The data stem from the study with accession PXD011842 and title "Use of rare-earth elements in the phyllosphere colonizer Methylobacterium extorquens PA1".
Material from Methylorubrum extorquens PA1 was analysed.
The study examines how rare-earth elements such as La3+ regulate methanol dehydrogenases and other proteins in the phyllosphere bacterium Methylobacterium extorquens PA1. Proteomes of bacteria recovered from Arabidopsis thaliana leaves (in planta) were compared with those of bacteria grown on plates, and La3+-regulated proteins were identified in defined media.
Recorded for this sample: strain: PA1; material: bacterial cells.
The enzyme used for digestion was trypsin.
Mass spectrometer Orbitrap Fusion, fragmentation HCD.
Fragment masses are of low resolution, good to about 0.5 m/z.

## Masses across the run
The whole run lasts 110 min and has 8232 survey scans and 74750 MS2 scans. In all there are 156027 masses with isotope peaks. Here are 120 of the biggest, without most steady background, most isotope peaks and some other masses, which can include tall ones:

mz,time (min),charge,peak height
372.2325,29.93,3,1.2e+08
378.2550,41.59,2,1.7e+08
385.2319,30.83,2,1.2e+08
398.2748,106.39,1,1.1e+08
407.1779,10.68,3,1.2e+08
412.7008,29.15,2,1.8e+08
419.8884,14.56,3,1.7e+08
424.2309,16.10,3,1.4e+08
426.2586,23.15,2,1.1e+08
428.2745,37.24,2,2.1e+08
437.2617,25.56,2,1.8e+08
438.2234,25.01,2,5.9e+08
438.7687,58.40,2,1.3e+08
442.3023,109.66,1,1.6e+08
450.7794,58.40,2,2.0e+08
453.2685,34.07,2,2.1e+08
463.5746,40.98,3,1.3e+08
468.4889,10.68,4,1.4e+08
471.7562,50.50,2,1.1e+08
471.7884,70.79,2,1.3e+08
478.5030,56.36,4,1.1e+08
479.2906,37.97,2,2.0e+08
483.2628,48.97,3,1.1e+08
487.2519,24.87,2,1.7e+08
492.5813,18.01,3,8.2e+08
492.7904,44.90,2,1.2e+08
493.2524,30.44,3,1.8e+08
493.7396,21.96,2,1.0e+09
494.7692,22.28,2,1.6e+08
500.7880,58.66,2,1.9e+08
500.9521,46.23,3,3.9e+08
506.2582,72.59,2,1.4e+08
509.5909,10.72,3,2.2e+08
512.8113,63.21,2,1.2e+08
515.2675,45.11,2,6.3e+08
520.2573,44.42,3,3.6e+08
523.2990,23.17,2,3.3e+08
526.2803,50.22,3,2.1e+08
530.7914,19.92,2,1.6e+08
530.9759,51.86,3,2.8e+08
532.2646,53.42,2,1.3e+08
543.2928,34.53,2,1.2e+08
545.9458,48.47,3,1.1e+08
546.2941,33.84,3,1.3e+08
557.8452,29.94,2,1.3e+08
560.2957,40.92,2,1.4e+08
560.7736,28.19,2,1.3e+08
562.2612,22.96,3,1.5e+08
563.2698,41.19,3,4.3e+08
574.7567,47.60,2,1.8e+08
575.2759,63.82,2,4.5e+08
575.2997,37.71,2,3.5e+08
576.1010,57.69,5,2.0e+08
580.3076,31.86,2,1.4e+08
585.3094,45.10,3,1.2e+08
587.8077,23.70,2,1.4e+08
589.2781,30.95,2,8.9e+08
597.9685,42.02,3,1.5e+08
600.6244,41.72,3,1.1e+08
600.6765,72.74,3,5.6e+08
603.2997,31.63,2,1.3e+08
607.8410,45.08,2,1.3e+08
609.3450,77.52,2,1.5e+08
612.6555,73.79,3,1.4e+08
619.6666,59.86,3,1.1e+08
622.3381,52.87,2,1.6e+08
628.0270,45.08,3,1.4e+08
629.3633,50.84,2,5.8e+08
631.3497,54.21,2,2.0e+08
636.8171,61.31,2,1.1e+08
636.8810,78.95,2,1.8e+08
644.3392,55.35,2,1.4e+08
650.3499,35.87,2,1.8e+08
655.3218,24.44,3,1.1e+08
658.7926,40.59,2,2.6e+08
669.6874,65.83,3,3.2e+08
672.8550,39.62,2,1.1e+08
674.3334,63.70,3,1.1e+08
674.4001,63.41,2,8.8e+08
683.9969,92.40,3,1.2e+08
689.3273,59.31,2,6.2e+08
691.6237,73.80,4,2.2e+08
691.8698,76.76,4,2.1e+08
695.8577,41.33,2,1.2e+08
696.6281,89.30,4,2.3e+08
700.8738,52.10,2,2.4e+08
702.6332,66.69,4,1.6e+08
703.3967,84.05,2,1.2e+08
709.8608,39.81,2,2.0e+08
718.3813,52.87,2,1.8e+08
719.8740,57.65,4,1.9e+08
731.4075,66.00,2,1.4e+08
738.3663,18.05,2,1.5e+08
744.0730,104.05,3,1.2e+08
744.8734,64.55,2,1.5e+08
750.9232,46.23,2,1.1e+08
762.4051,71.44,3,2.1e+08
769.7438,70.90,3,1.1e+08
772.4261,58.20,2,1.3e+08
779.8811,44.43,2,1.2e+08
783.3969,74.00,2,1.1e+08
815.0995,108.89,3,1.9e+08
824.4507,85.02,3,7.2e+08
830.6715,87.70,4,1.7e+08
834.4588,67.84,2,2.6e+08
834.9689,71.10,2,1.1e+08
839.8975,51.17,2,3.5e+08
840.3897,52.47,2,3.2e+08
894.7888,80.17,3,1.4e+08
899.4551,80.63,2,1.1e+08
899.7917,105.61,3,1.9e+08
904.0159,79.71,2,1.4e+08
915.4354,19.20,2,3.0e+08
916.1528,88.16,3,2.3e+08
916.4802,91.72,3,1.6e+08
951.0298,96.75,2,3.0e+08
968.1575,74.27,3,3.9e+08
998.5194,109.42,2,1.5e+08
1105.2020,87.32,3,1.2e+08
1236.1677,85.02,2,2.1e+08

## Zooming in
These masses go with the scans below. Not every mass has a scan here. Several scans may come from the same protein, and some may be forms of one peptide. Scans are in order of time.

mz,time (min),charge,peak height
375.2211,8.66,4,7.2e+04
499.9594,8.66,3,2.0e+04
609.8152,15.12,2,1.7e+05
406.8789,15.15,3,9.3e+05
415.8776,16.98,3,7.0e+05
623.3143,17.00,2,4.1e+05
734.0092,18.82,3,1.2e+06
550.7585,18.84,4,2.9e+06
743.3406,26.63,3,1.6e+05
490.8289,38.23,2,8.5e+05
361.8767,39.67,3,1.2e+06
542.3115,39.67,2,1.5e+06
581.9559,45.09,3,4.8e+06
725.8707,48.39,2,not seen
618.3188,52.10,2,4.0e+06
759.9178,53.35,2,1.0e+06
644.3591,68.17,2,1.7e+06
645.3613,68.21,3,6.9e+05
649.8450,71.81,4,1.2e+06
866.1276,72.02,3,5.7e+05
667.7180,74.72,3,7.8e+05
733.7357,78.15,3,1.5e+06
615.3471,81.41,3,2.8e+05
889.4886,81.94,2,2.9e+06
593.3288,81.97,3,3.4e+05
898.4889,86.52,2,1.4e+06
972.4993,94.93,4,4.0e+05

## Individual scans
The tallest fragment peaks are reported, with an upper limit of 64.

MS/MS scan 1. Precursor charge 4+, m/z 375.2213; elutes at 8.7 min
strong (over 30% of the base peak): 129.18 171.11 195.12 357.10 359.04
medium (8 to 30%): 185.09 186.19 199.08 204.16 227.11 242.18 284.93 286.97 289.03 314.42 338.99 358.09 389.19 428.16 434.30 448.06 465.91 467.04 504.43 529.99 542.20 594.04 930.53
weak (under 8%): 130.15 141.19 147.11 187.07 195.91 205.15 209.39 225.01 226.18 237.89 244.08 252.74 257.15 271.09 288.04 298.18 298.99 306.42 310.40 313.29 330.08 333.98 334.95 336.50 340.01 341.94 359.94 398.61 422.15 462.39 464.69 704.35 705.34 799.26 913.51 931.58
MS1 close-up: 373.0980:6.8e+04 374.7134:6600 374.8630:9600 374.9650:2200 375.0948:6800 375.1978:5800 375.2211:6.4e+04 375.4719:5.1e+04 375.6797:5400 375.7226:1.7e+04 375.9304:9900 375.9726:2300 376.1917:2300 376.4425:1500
Top candidate: VVLKKPEAEDGKGK - almost certain, 99%
Protein: ATP-dependent Clp protease ATP-binding subunit ClpA (clpA, A0A1S1P5W2, Methylorubrum extorquens)
Fragment assignments:
129.18 → y1-H2O
147.11 → y1
171.11 → a2
186.19 → y2-H2O
195.12 → y4²⁺
199.08 → b2
204.16 → y2
284.93 → b5²⁺
389.19 → y4
434.30 → y12³⁺
465.91 → y9²⁺
504.43 → y5
529.99 → y10²⁺
594.04 → y11²⁺
704.35 → y7
930.53 → y9
931.58 → y9 iso1

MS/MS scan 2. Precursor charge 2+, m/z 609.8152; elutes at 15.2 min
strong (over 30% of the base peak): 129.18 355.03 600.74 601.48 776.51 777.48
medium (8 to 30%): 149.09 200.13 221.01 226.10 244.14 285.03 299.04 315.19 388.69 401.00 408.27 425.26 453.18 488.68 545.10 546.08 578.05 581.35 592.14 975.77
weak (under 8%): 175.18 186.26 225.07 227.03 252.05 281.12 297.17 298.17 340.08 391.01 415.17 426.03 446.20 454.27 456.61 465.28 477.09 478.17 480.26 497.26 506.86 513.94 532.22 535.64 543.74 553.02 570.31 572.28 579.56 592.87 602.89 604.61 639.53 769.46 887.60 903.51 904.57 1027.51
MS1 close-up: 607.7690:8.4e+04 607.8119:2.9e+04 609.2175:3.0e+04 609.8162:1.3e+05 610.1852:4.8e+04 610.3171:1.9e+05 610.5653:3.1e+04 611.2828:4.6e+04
Top candidate: QDAKPTAGFQR - almost certain, 99%
Protein: ATP-dependent Clp protease ATP-binding subunit ClpA (clpA, A0A1S1P5W2, Methylorubrum extorquens)
Fragment assignments:
175.18 → y1
226.10 → b2-H2O
244.14 → b2
297.17 → b3-H2O
298.17 → b3-NH3
315.19 → b3
388.69 → y7²⁺
415.17 → a4
425.26 → b4-H2O
453.18 → y8²⁺
488.68 → y9²⁺
600.74 → precursor-H2O²⁺
769.46 → b8
776.51 → y7
777.48 → y7 iso1
887.60 → y8-NH3
975.77 → y9
1027.51 → b10-NH3

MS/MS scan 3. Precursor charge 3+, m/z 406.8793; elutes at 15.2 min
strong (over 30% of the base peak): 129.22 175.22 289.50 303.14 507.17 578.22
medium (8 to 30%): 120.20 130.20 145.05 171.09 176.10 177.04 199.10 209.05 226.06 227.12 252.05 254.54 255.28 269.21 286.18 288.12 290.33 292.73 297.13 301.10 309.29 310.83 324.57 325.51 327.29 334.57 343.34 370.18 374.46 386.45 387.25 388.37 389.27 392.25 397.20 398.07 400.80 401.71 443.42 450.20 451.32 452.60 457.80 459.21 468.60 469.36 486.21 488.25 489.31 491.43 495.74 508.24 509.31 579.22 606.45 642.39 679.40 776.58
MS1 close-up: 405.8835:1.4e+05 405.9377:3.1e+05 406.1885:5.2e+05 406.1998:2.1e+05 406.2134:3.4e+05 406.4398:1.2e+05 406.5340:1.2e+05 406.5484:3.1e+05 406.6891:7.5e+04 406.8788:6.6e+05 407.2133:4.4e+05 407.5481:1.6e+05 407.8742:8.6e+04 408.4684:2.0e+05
Top candidate: QDAKPTAGFQR - almost certain, 99%
Protein: ATP-dependent Clp protease ATP-binding subunit ClpA (clpA, A0A1S1P5W2, Methylorubrum extorquens)
Fragment assignments:
120.20 → F immonium
175.22 → y1
289.50 → y5²⁺
297.13 → b3-H2O
303.14 → y2
450.20 → y3
488.25 → y9²⁺
507.17 → y4
508.24 → y4 iso1
578.22 → y5
679.40 → y6

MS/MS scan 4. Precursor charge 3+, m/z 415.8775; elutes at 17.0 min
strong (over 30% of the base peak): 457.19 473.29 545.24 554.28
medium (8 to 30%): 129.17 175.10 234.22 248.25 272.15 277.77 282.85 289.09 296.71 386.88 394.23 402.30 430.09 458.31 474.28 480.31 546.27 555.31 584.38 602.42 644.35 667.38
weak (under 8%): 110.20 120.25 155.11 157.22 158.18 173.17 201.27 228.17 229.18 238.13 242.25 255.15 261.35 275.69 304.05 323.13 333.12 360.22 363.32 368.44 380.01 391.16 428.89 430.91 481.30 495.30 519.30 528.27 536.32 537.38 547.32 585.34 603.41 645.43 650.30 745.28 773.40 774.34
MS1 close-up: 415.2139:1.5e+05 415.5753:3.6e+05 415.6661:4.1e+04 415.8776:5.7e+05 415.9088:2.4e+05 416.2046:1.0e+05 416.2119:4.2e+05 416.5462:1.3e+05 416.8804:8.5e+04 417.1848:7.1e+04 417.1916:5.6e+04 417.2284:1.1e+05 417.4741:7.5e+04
Top candidate: RTGDDVEAINR - almost certain, 99%
Protein: ATP-dependent Clp protease ATP-binding subunit ClpA (clpA, A0A1S1P5W2, Methylorubrum extorquens)
Fragment assignments:
129.17 → a1
175.10 → y1
272.15 → y2-NH3
289.09 → y2
402.30 → y3
430.09 → b4
457.19 → y8-H2O²⁺
473.29 → y4
474.28 → y4 iso1
545.24 → b5 or y10²⁺
602.42 → y5
603.41 → y5 iso1
644.35 → b6
645.43 → b6 iso1
773.40 → b7
774.34 → b7 iso1

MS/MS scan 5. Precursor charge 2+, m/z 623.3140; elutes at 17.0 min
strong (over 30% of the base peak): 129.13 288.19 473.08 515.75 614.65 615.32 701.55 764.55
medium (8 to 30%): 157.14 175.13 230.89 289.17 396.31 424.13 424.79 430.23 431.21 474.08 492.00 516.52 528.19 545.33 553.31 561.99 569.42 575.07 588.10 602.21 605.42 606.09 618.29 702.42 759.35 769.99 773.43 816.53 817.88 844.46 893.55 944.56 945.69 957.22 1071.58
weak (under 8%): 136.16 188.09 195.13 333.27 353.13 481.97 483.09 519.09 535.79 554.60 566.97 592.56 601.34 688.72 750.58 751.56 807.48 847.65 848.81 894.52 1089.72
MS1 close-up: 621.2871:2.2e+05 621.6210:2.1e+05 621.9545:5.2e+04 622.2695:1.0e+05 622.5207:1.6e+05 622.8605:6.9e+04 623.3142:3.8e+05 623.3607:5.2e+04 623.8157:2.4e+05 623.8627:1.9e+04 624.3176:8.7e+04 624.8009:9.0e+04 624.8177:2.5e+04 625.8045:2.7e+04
The same neutral mass as scan 4, in a different charge state and at about the same time. Recurring here: scan 4's b4, b7 and y1.
Top candidate: RTGDDVEAINR - almost certain, 99%
Protein: ATP-dependent Clp protease ATP-binding subunit ClpA (clpA, A0A1S1P5W2, Methylorubrum extorquens)
Fragment assignments:
129.13 → a1
157.14 → y1-H2O
175.13 → y1
430.23 → b4
528.19 → b5-NH3
545.33 → b5
614.65 → precursor-H2O²⁺
701.55 → y6
702.42 → y6 iso1
773.43 → b7
816.53 → y7
844.46 → b8
1071.58 → b10
1089.72 → y10

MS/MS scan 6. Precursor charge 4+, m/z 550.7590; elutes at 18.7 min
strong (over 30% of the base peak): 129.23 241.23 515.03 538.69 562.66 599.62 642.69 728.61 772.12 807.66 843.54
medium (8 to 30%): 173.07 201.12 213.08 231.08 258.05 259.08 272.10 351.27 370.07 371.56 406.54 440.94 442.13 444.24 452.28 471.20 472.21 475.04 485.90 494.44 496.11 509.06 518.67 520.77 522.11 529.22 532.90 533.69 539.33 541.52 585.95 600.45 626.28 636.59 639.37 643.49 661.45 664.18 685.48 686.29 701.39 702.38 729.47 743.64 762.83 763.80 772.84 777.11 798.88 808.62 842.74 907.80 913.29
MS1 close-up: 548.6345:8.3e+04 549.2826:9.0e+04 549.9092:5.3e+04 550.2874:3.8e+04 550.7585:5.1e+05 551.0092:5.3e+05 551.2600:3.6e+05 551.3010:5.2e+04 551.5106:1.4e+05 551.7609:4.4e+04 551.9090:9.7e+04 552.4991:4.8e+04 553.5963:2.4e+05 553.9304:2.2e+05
Top candidate: GAEEEAASERPGGEETEARPK - almost certain, 99%
Protein: ATP-dependent Clp protease ATP-binding subunit ClpA (clpA, A0A1S1P5W2, Methylorubrum extorquens)
Fragment assignments:
129.23 → b2 or y1-H2O
258.05 → b3
471.20 → y4
515.03 → y14³⁺
538.69 → y15³⁺
562.66 → y16³⁺
585.95 → y11²⁺
664.18 → y12²⁺
701.39 → y6
728.61 → y13²⁺
772.12 → y14²⁺
807.66 → y15²⁺
907.80 → y17²⁺

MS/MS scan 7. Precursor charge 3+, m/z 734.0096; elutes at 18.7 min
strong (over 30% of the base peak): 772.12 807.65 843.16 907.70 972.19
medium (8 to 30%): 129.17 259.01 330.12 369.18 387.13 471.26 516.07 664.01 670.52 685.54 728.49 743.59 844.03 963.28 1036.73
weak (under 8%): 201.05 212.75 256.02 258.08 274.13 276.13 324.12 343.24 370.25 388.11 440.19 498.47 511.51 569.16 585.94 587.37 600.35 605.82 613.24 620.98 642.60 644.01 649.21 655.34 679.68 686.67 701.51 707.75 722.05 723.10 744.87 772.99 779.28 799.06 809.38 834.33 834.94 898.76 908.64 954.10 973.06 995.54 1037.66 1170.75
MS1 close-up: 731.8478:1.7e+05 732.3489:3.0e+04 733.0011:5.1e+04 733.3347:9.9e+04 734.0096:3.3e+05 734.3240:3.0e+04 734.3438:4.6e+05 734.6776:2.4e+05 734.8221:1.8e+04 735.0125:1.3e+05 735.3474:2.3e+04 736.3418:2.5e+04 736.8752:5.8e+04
The same neutral mass as scan 6, at another charge and at about the same time. Recurring here: scan 6's y4, y6, y11²⁺, y12²⁺, y13²⁺, y14²⁺, y15²⁺ and y17²⁺.
Top candidate: GAEEEAASERPGGEETEARPK - almost certain, 99%
Protein: ATP-dependent Clp protease ATP-binding subunit ClpA (clpA, A0A1S1P5W2, Methylorubrum extorquens)
Fragment assignments:
129.17 → b2 or y1-H2O
258.08 → b3
369.18 → b4-H2O
387.13 → b4
471.26 → y4
516.07 → b5
569.16 → b6-H2O
585.94 → y11²⁺
587.37 → b6
600.35 → y5
664.01 → y12²⁺
701.51 → y6
728.49 → y13²⁺
772.12 → y14²⁺
807.65 → y15²⁺
843.16 → y16²⁺
907.70 → y17²⁺
963.28 → y18-H2O²⁺ or y18-NH3²⁺
972.19 → y18²⁺
1036.73 → y19²⁺

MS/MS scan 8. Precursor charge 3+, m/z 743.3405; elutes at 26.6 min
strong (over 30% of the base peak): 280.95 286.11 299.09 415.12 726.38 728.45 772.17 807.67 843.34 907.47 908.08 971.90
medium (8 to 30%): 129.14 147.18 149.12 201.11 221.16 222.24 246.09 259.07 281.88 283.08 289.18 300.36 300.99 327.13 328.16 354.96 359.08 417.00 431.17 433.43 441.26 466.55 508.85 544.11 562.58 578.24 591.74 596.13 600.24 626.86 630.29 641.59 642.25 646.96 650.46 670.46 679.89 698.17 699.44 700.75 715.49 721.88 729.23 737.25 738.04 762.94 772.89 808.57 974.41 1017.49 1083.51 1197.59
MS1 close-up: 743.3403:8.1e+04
Against scan 7, this peptide measures about 27.99 Da heavier. The peaks in common include scan 7's y5, y13²⁺, y14²⁺, y15²⁺, y16²⁺, y17²⁺ and y18²⁺. Moved by the same mass: that scan's b3 to 286.11, b4 to 415.12, b5 to 544.11.
Top candidate: [Formyl]-GAEEEAASERPGGEETEARPK - more likely than not, 75% / something else - less likely, 25%
Protein: ATP-dependent Clp protease ATP-binding subunit ClpA (clpA, A0A1S1P5W2, Methylorubrum extorquens), if the peptide is right
Fragment assignments:
129.14 → y1-H2O or a2
147.18 → y1
286.11 → b3
415.12 → b4
544.11 → b5
562.58 → y16³⁺
578.24 → b11²⁺
600.24 → y5
728.45 → y13²⁺
772.17 → y14²⁺
807.67 → y15²⁺
843.34 → y16²⁺
907.47 → y17²⁺
971.90 → y18²⁺

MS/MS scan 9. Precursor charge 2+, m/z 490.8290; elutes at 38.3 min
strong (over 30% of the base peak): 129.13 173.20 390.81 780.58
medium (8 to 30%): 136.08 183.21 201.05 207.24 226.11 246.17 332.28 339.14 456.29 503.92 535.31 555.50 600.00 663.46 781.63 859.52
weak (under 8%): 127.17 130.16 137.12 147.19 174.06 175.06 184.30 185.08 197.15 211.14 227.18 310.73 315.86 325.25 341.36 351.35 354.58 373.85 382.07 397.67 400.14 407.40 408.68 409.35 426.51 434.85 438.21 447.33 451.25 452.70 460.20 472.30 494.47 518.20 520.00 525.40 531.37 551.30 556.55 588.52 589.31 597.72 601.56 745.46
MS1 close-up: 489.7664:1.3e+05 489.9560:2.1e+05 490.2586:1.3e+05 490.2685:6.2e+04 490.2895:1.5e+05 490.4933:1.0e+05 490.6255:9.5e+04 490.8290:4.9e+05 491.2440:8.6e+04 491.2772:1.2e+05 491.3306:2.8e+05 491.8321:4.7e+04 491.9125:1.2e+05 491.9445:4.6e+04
Top candidate: TVPKVPLKV - about even, 55% / something else - about even, 45%
Protein: ATP-dependent Clp protease ATP-binding subunit ClpA (clpA, A0A1S1P5W2, Methylorubrum extorquens), if the peptide is right
Fragment assignments:
173.20 → a2
183.21 → b2-H2O
201.05 → b2
246.17 → y2
390.81 → y7²⁺
409.35 → b4-NH3
456.29 → y4
525.40 → b5
555.50 → y5
556.55 → y5 iso1
780.58 → y7
781.63 → y7 iso1

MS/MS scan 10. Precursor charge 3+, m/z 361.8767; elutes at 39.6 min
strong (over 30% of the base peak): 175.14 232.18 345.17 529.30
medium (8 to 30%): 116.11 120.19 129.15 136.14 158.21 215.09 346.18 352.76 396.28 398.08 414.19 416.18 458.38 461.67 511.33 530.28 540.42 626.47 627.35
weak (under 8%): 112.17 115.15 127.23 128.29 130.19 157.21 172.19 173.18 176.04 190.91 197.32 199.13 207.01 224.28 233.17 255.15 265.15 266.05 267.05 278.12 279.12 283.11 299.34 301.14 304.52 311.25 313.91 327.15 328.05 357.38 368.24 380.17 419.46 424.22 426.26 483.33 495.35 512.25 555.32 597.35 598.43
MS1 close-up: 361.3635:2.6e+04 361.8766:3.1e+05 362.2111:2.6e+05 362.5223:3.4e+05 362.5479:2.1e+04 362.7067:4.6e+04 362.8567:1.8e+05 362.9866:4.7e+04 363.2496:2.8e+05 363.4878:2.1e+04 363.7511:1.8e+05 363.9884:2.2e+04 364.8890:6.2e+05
Top candidate: DGKIDPLIGR - almost certain, 99%
Protein: ATP-dependent Clp protease ATP-binding subunit ClpA (clpA, A0A1S1P5W2, Methylorubrum extorquens)
Fragment assignments:
158.21 → y1-NH3
175.14 → y1
215.09 → y2-NH3
232.18 → y2
301.14 → b3
345.17 → y3
396.28 → b4-H2O
414.19 → b4
458.38 → y4
511.33 → b5-H2O
512.25 → b5-H2O iso1
529.30 → b5
530.28 → b5 iso1
555.32 → y5
626.47 → b6
627.35 → b6 iso1

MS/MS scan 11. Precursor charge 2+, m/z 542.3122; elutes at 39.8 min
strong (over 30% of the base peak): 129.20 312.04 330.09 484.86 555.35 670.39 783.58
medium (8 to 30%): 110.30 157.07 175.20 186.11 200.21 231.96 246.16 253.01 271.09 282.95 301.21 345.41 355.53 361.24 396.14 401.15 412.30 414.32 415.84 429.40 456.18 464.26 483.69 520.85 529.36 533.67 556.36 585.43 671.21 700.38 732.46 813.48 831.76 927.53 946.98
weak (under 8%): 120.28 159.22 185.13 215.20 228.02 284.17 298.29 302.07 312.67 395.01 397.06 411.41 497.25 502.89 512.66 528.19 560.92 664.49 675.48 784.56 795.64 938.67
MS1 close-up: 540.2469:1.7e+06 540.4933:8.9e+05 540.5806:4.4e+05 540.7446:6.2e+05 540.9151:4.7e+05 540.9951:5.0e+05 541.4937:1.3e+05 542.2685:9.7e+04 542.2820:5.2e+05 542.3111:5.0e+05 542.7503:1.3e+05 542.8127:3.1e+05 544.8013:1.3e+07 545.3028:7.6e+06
Same neutral mass as scan 10, at another charge and at about the same time. Shared peaks include scan 10's b3, b4, b5, y1, y3 and y5.
Top candidate: DGKIDPLIGR - almost certain, 99%
Protein: ATP-dependent Clp protease ATP-binding subunit ClpA (clpA, A0A1S1P5W2, Methylorubrum extorquens)
Fragment assignments:
175.20 → y1
215.20 → y2-NH3
301.21 → b3
345.41 → y3
414.32 → b4
484.86 → y9²⁺
529.36 → b5
533.67 → precursor-H2O²⁺
555.35 → y5
556.36 → y5 iso1
670.39 → y6
671.21 → y6 iso1
783.58 → y7
784.56 → y7 iso1

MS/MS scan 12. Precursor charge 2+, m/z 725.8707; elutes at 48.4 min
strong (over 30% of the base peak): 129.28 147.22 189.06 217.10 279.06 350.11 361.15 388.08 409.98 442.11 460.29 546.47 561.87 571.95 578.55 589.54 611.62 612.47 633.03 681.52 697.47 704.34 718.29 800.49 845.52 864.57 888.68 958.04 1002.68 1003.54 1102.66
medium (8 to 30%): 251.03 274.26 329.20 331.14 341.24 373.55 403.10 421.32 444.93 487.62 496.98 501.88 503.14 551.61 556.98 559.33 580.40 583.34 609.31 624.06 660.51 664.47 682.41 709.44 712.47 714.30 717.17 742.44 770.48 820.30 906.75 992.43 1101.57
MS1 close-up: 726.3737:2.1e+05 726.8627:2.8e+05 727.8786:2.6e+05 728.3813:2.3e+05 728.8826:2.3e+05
Top candidate: YDAVNYISHGIAK - almost certain, 99%
Protein: ATP-dependent Clp protease ATP-binding subunit ClpA (clpA, A0A1S1P5W2, Methylorubrum extorquens)
Fragment assignments:
129.28 → y1-H2O
147.22 → y1
251.03 → a2
279.06 → b2
331.14 → y3
350.11 → b3
421.32 → a4
444.93 → y8²⁺
501.88 → y9²⁺
551.61 → y10²⁺
612.47 → y6
709.44 → b6-NH3
717.17 → precursor-H2O²⁺
888.68 → y8
1002.68 → y9
1003.54 → y9 iso1
1101.57 → y10

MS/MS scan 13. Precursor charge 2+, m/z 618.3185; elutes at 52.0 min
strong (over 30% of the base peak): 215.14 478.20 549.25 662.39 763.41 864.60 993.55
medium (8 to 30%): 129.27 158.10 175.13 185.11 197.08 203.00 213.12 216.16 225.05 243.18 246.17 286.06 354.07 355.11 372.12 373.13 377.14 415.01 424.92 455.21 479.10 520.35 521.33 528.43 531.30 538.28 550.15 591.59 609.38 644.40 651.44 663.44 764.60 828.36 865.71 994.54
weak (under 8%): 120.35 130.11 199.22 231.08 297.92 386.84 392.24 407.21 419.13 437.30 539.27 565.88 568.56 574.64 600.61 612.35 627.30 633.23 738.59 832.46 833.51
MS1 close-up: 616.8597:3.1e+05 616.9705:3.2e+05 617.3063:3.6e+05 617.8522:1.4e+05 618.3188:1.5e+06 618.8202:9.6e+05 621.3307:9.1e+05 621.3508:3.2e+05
Top candidate: EIETTIATMAR - almost certain, 99%
Protein: ATP-dependent Clp protease ATP-binding subunit ClpA (clpA, A0A1S1P5W2, Methylorubrum extorquens)
Fragment assignments:
158.10 → y1-NH3
175.13 → y1
215.14 → a2
225.05 → b2-H2O
243.18 → b2
246.17 → y2
372.12 → b3
377.14 → y3
455.21 → b4-H2O
478.20 → y4
479.10 → y4 iso1
531.30 → y5-H2O
549.25 → y5
550.15 → y5 iso1
609.38 → precursor-H2O²⁺
644.40 → y6-H2O
662.39 → y6
663.44 → y6 iso1
763.41 → y7
764.60 → y7 iso1
864.60 → y8
865.71 → y8 iso1
993.55 → y9
994.54 → y9 iso1

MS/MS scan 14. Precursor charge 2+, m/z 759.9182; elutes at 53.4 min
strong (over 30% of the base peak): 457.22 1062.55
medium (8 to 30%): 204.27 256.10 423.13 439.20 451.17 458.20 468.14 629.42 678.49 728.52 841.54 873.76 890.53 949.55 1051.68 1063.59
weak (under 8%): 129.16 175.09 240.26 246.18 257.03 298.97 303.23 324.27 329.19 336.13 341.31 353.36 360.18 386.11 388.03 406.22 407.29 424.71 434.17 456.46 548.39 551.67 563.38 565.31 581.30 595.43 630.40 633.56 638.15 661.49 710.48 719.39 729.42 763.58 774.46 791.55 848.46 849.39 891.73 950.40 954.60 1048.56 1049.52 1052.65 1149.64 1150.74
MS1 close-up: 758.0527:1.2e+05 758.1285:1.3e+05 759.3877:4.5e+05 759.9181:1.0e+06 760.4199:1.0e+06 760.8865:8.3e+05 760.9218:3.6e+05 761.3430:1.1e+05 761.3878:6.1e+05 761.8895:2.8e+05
Top candidate: [Gln->pyro-Glu]-QKNNPLLVGDPGVGK - almost certain, 99%
Protein: ATP-dependent Clp protease ATP-binding subunit ClpA (clpA, A0A1S1P5W2, Methylorubrum extorquens)
Fragment assignments:
129.16 → y1-H2O
204.27 → y2
240.26 → b2
303.23 → y3
336.13 → b3-H2O
360.18 → y4
439.20 → y5-H2O
451.17 → b4-NH3
457.22 → y5
458.20 → y5 iso1
468.14 → b4
548.39 → b5-NH3
565.31 → b5
629.42 → y7
630.40 → y7 iso1
661.49 → b6-NH3
678.49 → b6
710.48 → y8-H2O
728.52 → y8
729.42 → y8 iso1
774.46 → b7-NH3
791.55 → b7
841.54 → y9
890.53 → b8
954.60 → y10
1051.68 → y11
1052.65 → y11 iso1
1062.55 → b10
1063.59 → b10 iso1

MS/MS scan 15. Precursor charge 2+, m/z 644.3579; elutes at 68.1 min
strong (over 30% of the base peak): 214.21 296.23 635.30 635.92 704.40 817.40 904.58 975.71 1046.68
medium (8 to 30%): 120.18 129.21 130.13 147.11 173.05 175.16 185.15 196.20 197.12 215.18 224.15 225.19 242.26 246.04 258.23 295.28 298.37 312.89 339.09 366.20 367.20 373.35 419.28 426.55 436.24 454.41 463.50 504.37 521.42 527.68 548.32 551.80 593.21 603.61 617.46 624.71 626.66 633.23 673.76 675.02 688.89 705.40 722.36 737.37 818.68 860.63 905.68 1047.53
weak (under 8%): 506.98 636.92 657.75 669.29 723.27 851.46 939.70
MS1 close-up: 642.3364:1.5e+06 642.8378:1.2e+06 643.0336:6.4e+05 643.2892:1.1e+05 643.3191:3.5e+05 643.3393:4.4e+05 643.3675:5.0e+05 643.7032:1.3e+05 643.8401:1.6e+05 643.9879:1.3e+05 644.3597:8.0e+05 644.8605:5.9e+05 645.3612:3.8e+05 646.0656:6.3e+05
Top candidate: QLAASLGVEMLR - almost certain, 99%
Protein: ATP-dependent Clp protease ATP-binding subunit ClpA (clpA, A0A1S1P5W2, Methylorubrum extorquens)
Fragment assignments:
175.16 → y1
214.21 → a2
224.15 → b2-H2O
242.26 → b2
295.28 → b3-H2O
296.23 → b3-NH3
366.20 → b4-H2O
367.20 → b4-NH3
419.28 → y3
454.41 → b5-NH3
548.32 → y4
635.30 → precursor-H2O²⁺
704.40 → y6
705.40 → y6 iso1
722.36 → b8-H2O
817.40 → y7
851.46 → b9-H2O
904.58 → y8
905.68 → y8 iso1
975.71 → y9
1046.68 → y10
1047.53 → y10 iso1

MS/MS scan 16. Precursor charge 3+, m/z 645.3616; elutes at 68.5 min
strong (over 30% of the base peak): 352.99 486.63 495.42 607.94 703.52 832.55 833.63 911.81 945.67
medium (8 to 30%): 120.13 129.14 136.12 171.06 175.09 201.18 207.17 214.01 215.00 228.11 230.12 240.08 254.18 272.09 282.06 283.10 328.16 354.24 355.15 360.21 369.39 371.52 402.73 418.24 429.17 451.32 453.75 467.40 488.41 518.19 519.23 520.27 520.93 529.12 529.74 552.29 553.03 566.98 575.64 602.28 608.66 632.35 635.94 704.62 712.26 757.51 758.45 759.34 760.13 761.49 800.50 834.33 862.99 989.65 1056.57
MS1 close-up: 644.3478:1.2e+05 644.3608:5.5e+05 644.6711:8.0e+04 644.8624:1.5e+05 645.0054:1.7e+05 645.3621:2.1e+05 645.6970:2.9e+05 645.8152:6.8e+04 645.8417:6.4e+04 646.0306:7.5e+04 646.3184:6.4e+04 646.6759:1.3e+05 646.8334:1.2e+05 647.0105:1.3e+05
Top candidate: RVVYGQTNAIEALTSAIK - almost certain, 99%
Protein: ATP-dependent Clp protease ATP-binding subunit ClpA (clpA, A0A1S1P5W2, Methylorubrum extorquens)
Fragment assignments:
136.12 → Y immonium
418.24 → y4
486.63 → b9-H2O²⁺
495.42 → b9²⁺
632.35 → y6
703.52 → y7 or b6
832.55 → y8
833.63 → y8 iso1
945.67 → y9
989.65 → b9

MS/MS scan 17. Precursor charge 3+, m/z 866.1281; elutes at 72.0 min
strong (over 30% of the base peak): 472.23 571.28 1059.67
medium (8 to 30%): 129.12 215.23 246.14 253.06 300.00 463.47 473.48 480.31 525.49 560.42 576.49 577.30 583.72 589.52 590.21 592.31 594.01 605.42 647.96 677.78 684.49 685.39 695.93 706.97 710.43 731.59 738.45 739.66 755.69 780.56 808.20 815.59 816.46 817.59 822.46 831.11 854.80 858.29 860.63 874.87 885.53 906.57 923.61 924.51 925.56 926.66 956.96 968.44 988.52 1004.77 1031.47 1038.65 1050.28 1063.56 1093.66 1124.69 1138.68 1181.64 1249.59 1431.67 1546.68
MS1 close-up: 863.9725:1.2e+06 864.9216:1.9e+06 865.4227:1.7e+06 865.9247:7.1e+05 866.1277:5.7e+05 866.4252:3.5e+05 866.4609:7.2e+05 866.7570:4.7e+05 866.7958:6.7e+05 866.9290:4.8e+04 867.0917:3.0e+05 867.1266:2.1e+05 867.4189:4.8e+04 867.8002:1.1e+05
Top candidate: KLPDKAIDVIDETGASQMLVPEAR - highly likely, 90%
Protein: ATP-dependent Clp protease ATP-binding subunit ClpA (clpA, A0A1S1P5W2, Methylorubrum extorquens)
Fragment assignments:
246.14 → y2
472.23 → y4
571.28 → y5
684.49 → y6
685.39 → y6 iso1
738.45 → a7
858.29 → y16²⁺
956.96 → b18²⁺
1093.66 → b10

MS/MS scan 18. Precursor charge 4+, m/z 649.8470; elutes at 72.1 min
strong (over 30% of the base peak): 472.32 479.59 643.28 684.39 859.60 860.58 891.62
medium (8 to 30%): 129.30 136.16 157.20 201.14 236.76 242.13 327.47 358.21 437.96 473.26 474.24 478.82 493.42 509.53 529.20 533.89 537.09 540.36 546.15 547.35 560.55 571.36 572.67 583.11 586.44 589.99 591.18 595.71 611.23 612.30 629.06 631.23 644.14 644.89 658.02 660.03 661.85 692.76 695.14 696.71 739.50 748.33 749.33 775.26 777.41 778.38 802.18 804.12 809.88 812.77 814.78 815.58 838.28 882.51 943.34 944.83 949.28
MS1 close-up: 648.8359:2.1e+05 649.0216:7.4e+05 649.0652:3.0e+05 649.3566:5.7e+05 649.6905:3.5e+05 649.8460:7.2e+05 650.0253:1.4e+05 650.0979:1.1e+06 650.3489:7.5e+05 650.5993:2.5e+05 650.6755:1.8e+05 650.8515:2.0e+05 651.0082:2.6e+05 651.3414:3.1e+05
The same neutral mass as scan 17, in a different charge state and at about the same time. Recurring here: scan 17's y4, y5 and y6.
Top candidate: KLPDKAIDVIDETGASQMLVPEAR - highly likely, 90%
Protein: ATP-dependent Clp protease ATP-binding subunit ClpA (clpA, A0A1S1P5W2, Methylorubrum extorquens)
Fragment assignments:
236.76 → y4²⁺
242.13 → b2
327.47 → b6²⁺
358.21 → y3-NH3
472.32 → y4
473.26 → y4 iso1
571.36 → y5
684.39 → y6
695.14 → y13²⁺
815.58 → y7
891.62 → b17²⁺
943.34 → y8

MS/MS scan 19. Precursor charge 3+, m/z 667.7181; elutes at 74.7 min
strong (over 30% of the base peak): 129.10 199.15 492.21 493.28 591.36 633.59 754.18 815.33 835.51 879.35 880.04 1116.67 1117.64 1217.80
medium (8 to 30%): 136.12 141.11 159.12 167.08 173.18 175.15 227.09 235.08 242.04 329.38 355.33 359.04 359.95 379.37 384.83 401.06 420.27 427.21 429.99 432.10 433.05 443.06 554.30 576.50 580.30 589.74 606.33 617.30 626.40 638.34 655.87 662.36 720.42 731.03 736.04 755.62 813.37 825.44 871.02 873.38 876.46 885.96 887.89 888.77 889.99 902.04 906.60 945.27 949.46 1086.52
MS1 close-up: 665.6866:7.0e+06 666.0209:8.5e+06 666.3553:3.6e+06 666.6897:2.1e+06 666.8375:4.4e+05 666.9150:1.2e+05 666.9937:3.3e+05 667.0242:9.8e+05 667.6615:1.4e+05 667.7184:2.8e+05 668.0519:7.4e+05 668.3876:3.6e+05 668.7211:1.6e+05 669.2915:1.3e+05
Top candidate: LIQSTIKTPLADEVLFGR - almost certain, 99%
Protein: ATP-dependent Clp protease ATP-binding subunit ClpA (clpA, A0A1S1P5W2, Methylorubrum extorquens)
Fragment assignments:
175.15 → y1
199.15 → a2
227.09 → b2
355.33 → b3
379.37 → y3
492.21 → y4 or b9²⁺
591.36 → y5
720.42 → y6
755.62 → b14²⁺
835.51 → y7
885.96 → b16²⁺
906.60 → y8
1116.67 → y10
1217.80 → y11

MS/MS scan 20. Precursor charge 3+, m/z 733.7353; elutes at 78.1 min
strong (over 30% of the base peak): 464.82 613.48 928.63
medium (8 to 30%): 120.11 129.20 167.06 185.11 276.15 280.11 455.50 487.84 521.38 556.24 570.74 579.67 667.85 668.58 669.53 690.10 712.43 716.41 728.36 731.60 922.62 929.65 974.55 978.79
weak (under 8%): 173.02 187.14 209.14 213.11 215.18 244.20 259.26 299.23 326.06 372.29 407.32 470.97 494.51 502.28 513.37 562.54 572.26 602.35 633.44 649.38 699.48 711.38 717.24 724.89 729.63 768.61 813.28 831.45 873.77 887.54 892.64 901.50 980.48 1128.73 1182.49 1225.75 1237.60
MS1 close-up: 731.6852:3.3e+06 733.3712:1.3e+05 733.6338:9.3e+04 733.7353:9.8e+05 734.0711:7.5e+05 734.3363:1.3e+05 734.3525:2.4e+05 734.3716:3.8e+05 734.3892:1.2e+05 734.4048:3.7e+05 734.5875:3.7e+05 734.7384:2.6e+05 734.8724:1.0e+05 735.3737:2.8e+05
Top candidate: FQKIDVNEPSIPDTIEILK - almost certain, 99%
Protein: ATP-dependent Clp protease ATP-binding subunit ClpA (clpA, A0A1S1P5W2, Methylorubrum extorquens)
Fragment assignments:
120.11 → F immonium
129.20 → y1-H2O
187.14 → y3²⁺
276.15 → b2
464.82 → y8²⁺
487.84 → b8²⁺
502.28 → y4
521.38 → y9²⁺
570.74 → b10-H2O²⁺
579.67 → b10²⁺
613.48 → y11²⁺
699.48 → y6-NH3
716.41 → y6
717.24 → y6 iso1
731.60 → b6
831.45 → y7
928.63 → y8
929.65 → y8 iso1
974.55 → b8
1128.73 → y10
1225.75 → y11

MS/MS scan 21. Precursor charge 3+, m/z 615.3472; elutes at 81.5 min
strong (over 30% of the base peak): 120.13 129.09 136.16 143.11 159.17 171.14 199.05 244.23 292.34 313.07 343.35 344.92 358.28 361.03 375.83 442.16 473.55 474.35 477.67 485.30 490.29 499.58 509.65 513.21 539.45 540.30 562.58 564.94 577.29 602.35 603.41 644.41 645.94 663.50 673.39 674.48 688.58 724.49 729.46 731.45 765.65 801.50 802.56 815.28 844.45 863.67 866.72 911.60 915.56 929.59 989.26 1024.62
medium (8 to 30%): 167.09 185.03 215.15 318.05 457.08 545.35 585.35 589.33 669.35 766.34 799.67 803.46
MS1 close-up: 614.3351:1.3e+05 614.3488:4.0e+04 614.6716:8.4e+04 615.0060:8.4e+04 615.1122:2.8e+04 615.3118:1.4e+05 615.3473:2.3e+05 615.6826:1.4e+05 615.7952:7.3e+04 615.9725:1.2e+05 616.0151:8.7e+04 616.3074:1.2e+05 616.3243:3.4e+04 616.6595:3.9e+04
Top candidate: VVDKFVLQLEAQLADR - almost certain, 99%
Protein: ATP-dependent Clp protease ATP-binding subunit ClpA (clpA, A0A1S1P5W2, Methylorubrum extorquens)
Fragment assignments:
120.13 → F immonium
171.14 → a2
344.92 → b6²⁺
474.35 → y4
585.35 → y5-NH3
589.33 → b5
602.35 → y5
673.39 → y6
674.48 → y6 iso1
766.34 → y13²⁺
801.50 → b7
802.56 → y7
803.46 → y7 iso1
915.56 → y8
929.59 → b8

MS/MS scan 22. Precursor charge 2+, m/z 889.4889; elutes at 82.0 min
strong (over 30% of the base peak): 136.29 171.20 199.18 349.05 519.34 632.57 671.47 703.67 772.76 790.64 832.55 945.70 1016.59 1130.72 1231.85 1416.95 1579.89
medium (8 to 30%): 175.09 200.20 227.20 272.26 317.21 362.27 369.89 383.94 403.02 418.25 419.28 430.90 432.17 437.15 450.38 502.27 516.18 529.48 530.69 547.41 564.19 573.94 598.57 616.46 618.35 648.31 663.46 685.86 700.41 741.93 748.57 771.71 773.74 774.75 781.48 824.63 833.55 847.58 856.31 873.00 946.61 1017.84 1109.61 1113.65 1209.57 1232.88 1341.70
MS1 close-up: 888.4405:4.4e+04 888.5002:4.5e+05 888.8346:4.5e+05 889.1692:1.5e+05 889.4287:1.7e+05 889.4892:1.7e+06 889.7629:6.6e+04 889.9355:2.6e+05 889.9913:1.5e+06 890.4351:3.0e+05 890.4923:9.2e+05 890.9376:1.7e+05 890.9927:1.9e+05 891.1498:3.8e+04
Against scan 16, this peptide measures about 156.10 Da lighter. The peaks in common include scan 16's y4, y6, y8 and y9.
Top candidate: VVYGQTNAIEALTSAIK - almost certain, 99%
Protein: ATP-dependent Clp protease ATP-binding subunit ClpA (clpA, A0A1S1P5W2, Methylorubrum extorquens)
Fragment assignments:
136.29 → Y immonium
171.20 → a2
199.18 → b2
362.27 → b3
418.25 → y4
502.27 → y5-NH3
519.34 → y5
529.48 → b5-H2O
547.41 → b5
616.46 → y12²⁺
632.57 → y6
648.31 → b6
703.67 → y7
790.64 → y15²⁺
832.55 → y8
945.70 → y9
1016.59 → y10
1113.65 → y11-NH3
1130.72 → y11
1231.85 → y12
1232.88 → y12 iso1
1416.95 → y14
1579.89 → y15

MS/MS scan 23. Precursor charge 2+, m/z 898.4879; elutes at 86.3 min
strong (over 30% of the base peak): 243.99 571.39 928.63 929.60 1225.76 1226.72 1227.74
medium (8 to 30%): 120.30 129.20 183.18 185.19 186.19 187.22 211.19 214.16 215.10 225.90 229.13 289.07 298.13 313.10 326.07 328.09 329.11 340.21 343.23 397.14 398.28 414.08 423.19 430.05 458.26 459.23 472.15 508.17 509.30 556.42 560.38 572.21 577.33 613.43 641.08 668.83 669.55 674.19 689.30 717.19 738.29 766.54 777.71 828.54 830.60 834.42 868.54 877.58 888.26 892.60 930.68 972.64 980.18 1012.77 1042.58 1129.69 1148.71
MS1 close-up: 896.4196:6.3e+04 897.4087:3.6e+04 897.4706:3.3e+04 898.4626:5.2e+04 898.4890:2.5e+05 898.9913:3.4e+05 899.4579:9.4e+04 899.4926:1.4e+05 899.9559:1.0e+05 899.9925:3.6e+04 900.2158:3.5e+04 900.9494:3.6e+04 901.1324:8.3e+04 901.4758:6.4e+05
Against scan 20, the neutral mass is about 403.22 Da lighter. Recurring here: scan 20's y8, y11 and y11²⁺. Moved by the same mass: that scan's b8 to 571.39 (b5 here).
Top candidate: IDVNEPSIPDTIEILK - highly likely, 90%
Protein: ATP-dependent Clp protease ATP-binding subunit ClpA (clpA, A0A1S1P5W2, Methylorubrum extorquens)
Fragment assignments:
129.20 → y1-H2O
211.19 → b2-H2O
229.13 → b2
571.39 → b5
613.43 → y11²⁺
868.54 → b8
928.63 → y8
1225.76 → y11

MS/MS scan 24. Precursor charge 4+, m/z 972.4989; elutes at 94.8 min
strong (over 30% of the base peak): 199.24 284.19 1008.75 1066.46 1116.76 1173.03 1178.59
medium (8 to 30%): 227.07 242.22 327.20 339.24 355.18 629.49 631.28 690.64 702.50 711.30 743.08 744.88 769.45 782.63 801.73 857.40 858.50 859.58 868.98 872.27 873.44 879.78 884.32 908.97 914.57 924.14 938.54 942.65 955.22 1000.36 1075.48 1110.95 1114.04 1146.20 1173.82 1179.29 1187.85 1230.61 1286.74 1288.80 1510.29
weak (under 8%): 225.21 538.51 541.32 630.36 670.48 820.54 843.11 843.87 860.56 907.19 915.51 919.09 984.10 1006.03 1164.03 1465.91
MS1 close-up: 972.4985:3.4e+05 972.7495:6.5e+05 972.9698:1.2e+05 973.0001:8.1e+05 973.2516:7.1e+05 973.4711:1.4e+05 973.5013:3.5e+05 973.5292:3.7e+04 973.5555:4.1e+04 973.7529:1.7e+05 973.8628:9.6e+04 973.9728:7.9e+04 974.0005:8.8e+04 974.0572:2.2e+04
Top candidate: LIGAPPGYVGFDQGGLLTDGIDQHPHC[Carbamidomethyl]VLLLDEIEK - highly likely, 90%
Protein: ATP-dependent Clp protease ATP-binding subunit ClpA (clpA, A0A1S1P5W2, Methylorubrum extorquens)
Fragment assignments:
199.24 → a2
227.07 → b2
284.19 → b3
327.20 → a4
355.18 → b4
711.30 → y18³⁺
744.88 → y19³⁺
769.45 → b8
782.63 → y20³⁺
859.58 → y7
860.56 → y7 iso1
1008.75 → y17²⁺
1066.46 → y18²⁺
1116.76 → y19²⁺
1146.20 → y31³⁺
1164.03 → y20-H2O²⁺
1173.03 → y20²⁺
1178.59 → y32³⁺
1187.85 → b12
1286.74 → y23²⁺
1465.91 → y12
1510.29 → y27²⁺

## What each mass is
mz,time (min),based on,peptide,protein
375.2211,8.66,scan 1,VVLKKPEAEDGKGK,clpA
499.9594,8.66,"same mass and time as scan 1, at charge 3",VVLKKPEAEDGKGK,clpA
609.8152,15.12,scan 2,QDAKPTAGFQR,clpA
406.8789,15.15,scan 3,QDAKPTAGFQR,clpA
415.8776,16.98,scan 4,RTGDDVEAINR,clpA
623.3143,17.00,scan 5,RTGDDVEAINR,clpA
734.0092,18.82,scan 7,GAEEEAASERPGGEETEARPK,clpA
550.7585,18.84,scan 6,GAEEEAASERPGGEETEARPK,clpA
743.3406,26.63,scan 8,[Formyl]-GAEEEAASERPGGEETEARPK (uncertain),"clpA, if the peptide is right"
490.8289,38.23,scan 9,TVPKVPLKV (uncertain),"clpA, if the peptide is right"
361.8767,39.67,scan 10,DGKIDPLIGR,clpA
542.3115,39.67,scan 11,DGKIDPLIGR,clpA
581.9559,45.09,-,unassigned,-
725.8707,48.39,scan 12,YDAVNYISHGIAK,clpA
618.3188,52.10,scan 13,EIETTIATMAR,clpA
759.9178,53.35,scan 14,[Gln->pyro-Glu]-QKNNPLLVGDPGVGK,clpA
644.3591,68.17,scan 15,QLAASLGVEMLR,clpA
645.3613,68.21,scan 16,RVVYGQTNAIEALTSAIK,clpA
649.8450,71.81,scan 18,KLPDKAIDVIDETGASQMLVPEAR,clpA
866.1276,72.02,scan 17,KLPDKAIDVIDETGASQMLVPEAR,clpA
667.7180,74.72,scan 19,LIQSTIKTPLADEVLFGR,clpA
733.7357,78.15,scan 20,FQKIDVNEPSIPDTIEILK,clpA
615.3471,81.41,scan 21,VVDKFVLQLEAQLADR,clpA
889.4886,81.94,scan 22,VVYGQTNAIEALTSAIK,clpA
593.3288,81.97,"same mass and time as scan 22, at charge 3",VVYGQTNAIEALTSAIK,clpA
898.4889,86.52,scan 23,IDVNEPSIPDTIEILK,clpA
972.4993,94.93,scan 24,LIGAPPGYVGFDQGGLLTDGIDQHPHC[Carbamidomethyl]VLLLDEIEK,clpA

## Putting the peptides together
- Scans 1, 2, 3, 4, 5, 6, 7, 10, 11, 12, 13, 14, 15, 16, 17, 18, 19, 20, 21, 22, 23 and 24: 17 peptides of ATP-dependent Clp protease ATP-binding subunit ClpA (clpA, A0A1S1P5W2, Methylorubrum extorquens). These scans cover residues 77-87, 133-145, 157-177, 196-205, 220-234, 355-373, 407-430, 439-449, 472-489, 521-532, 547-582, 638-648, 675-690, 721-738 and 747-760 of its 827 residues. Scans 8 and 9 may belong here too.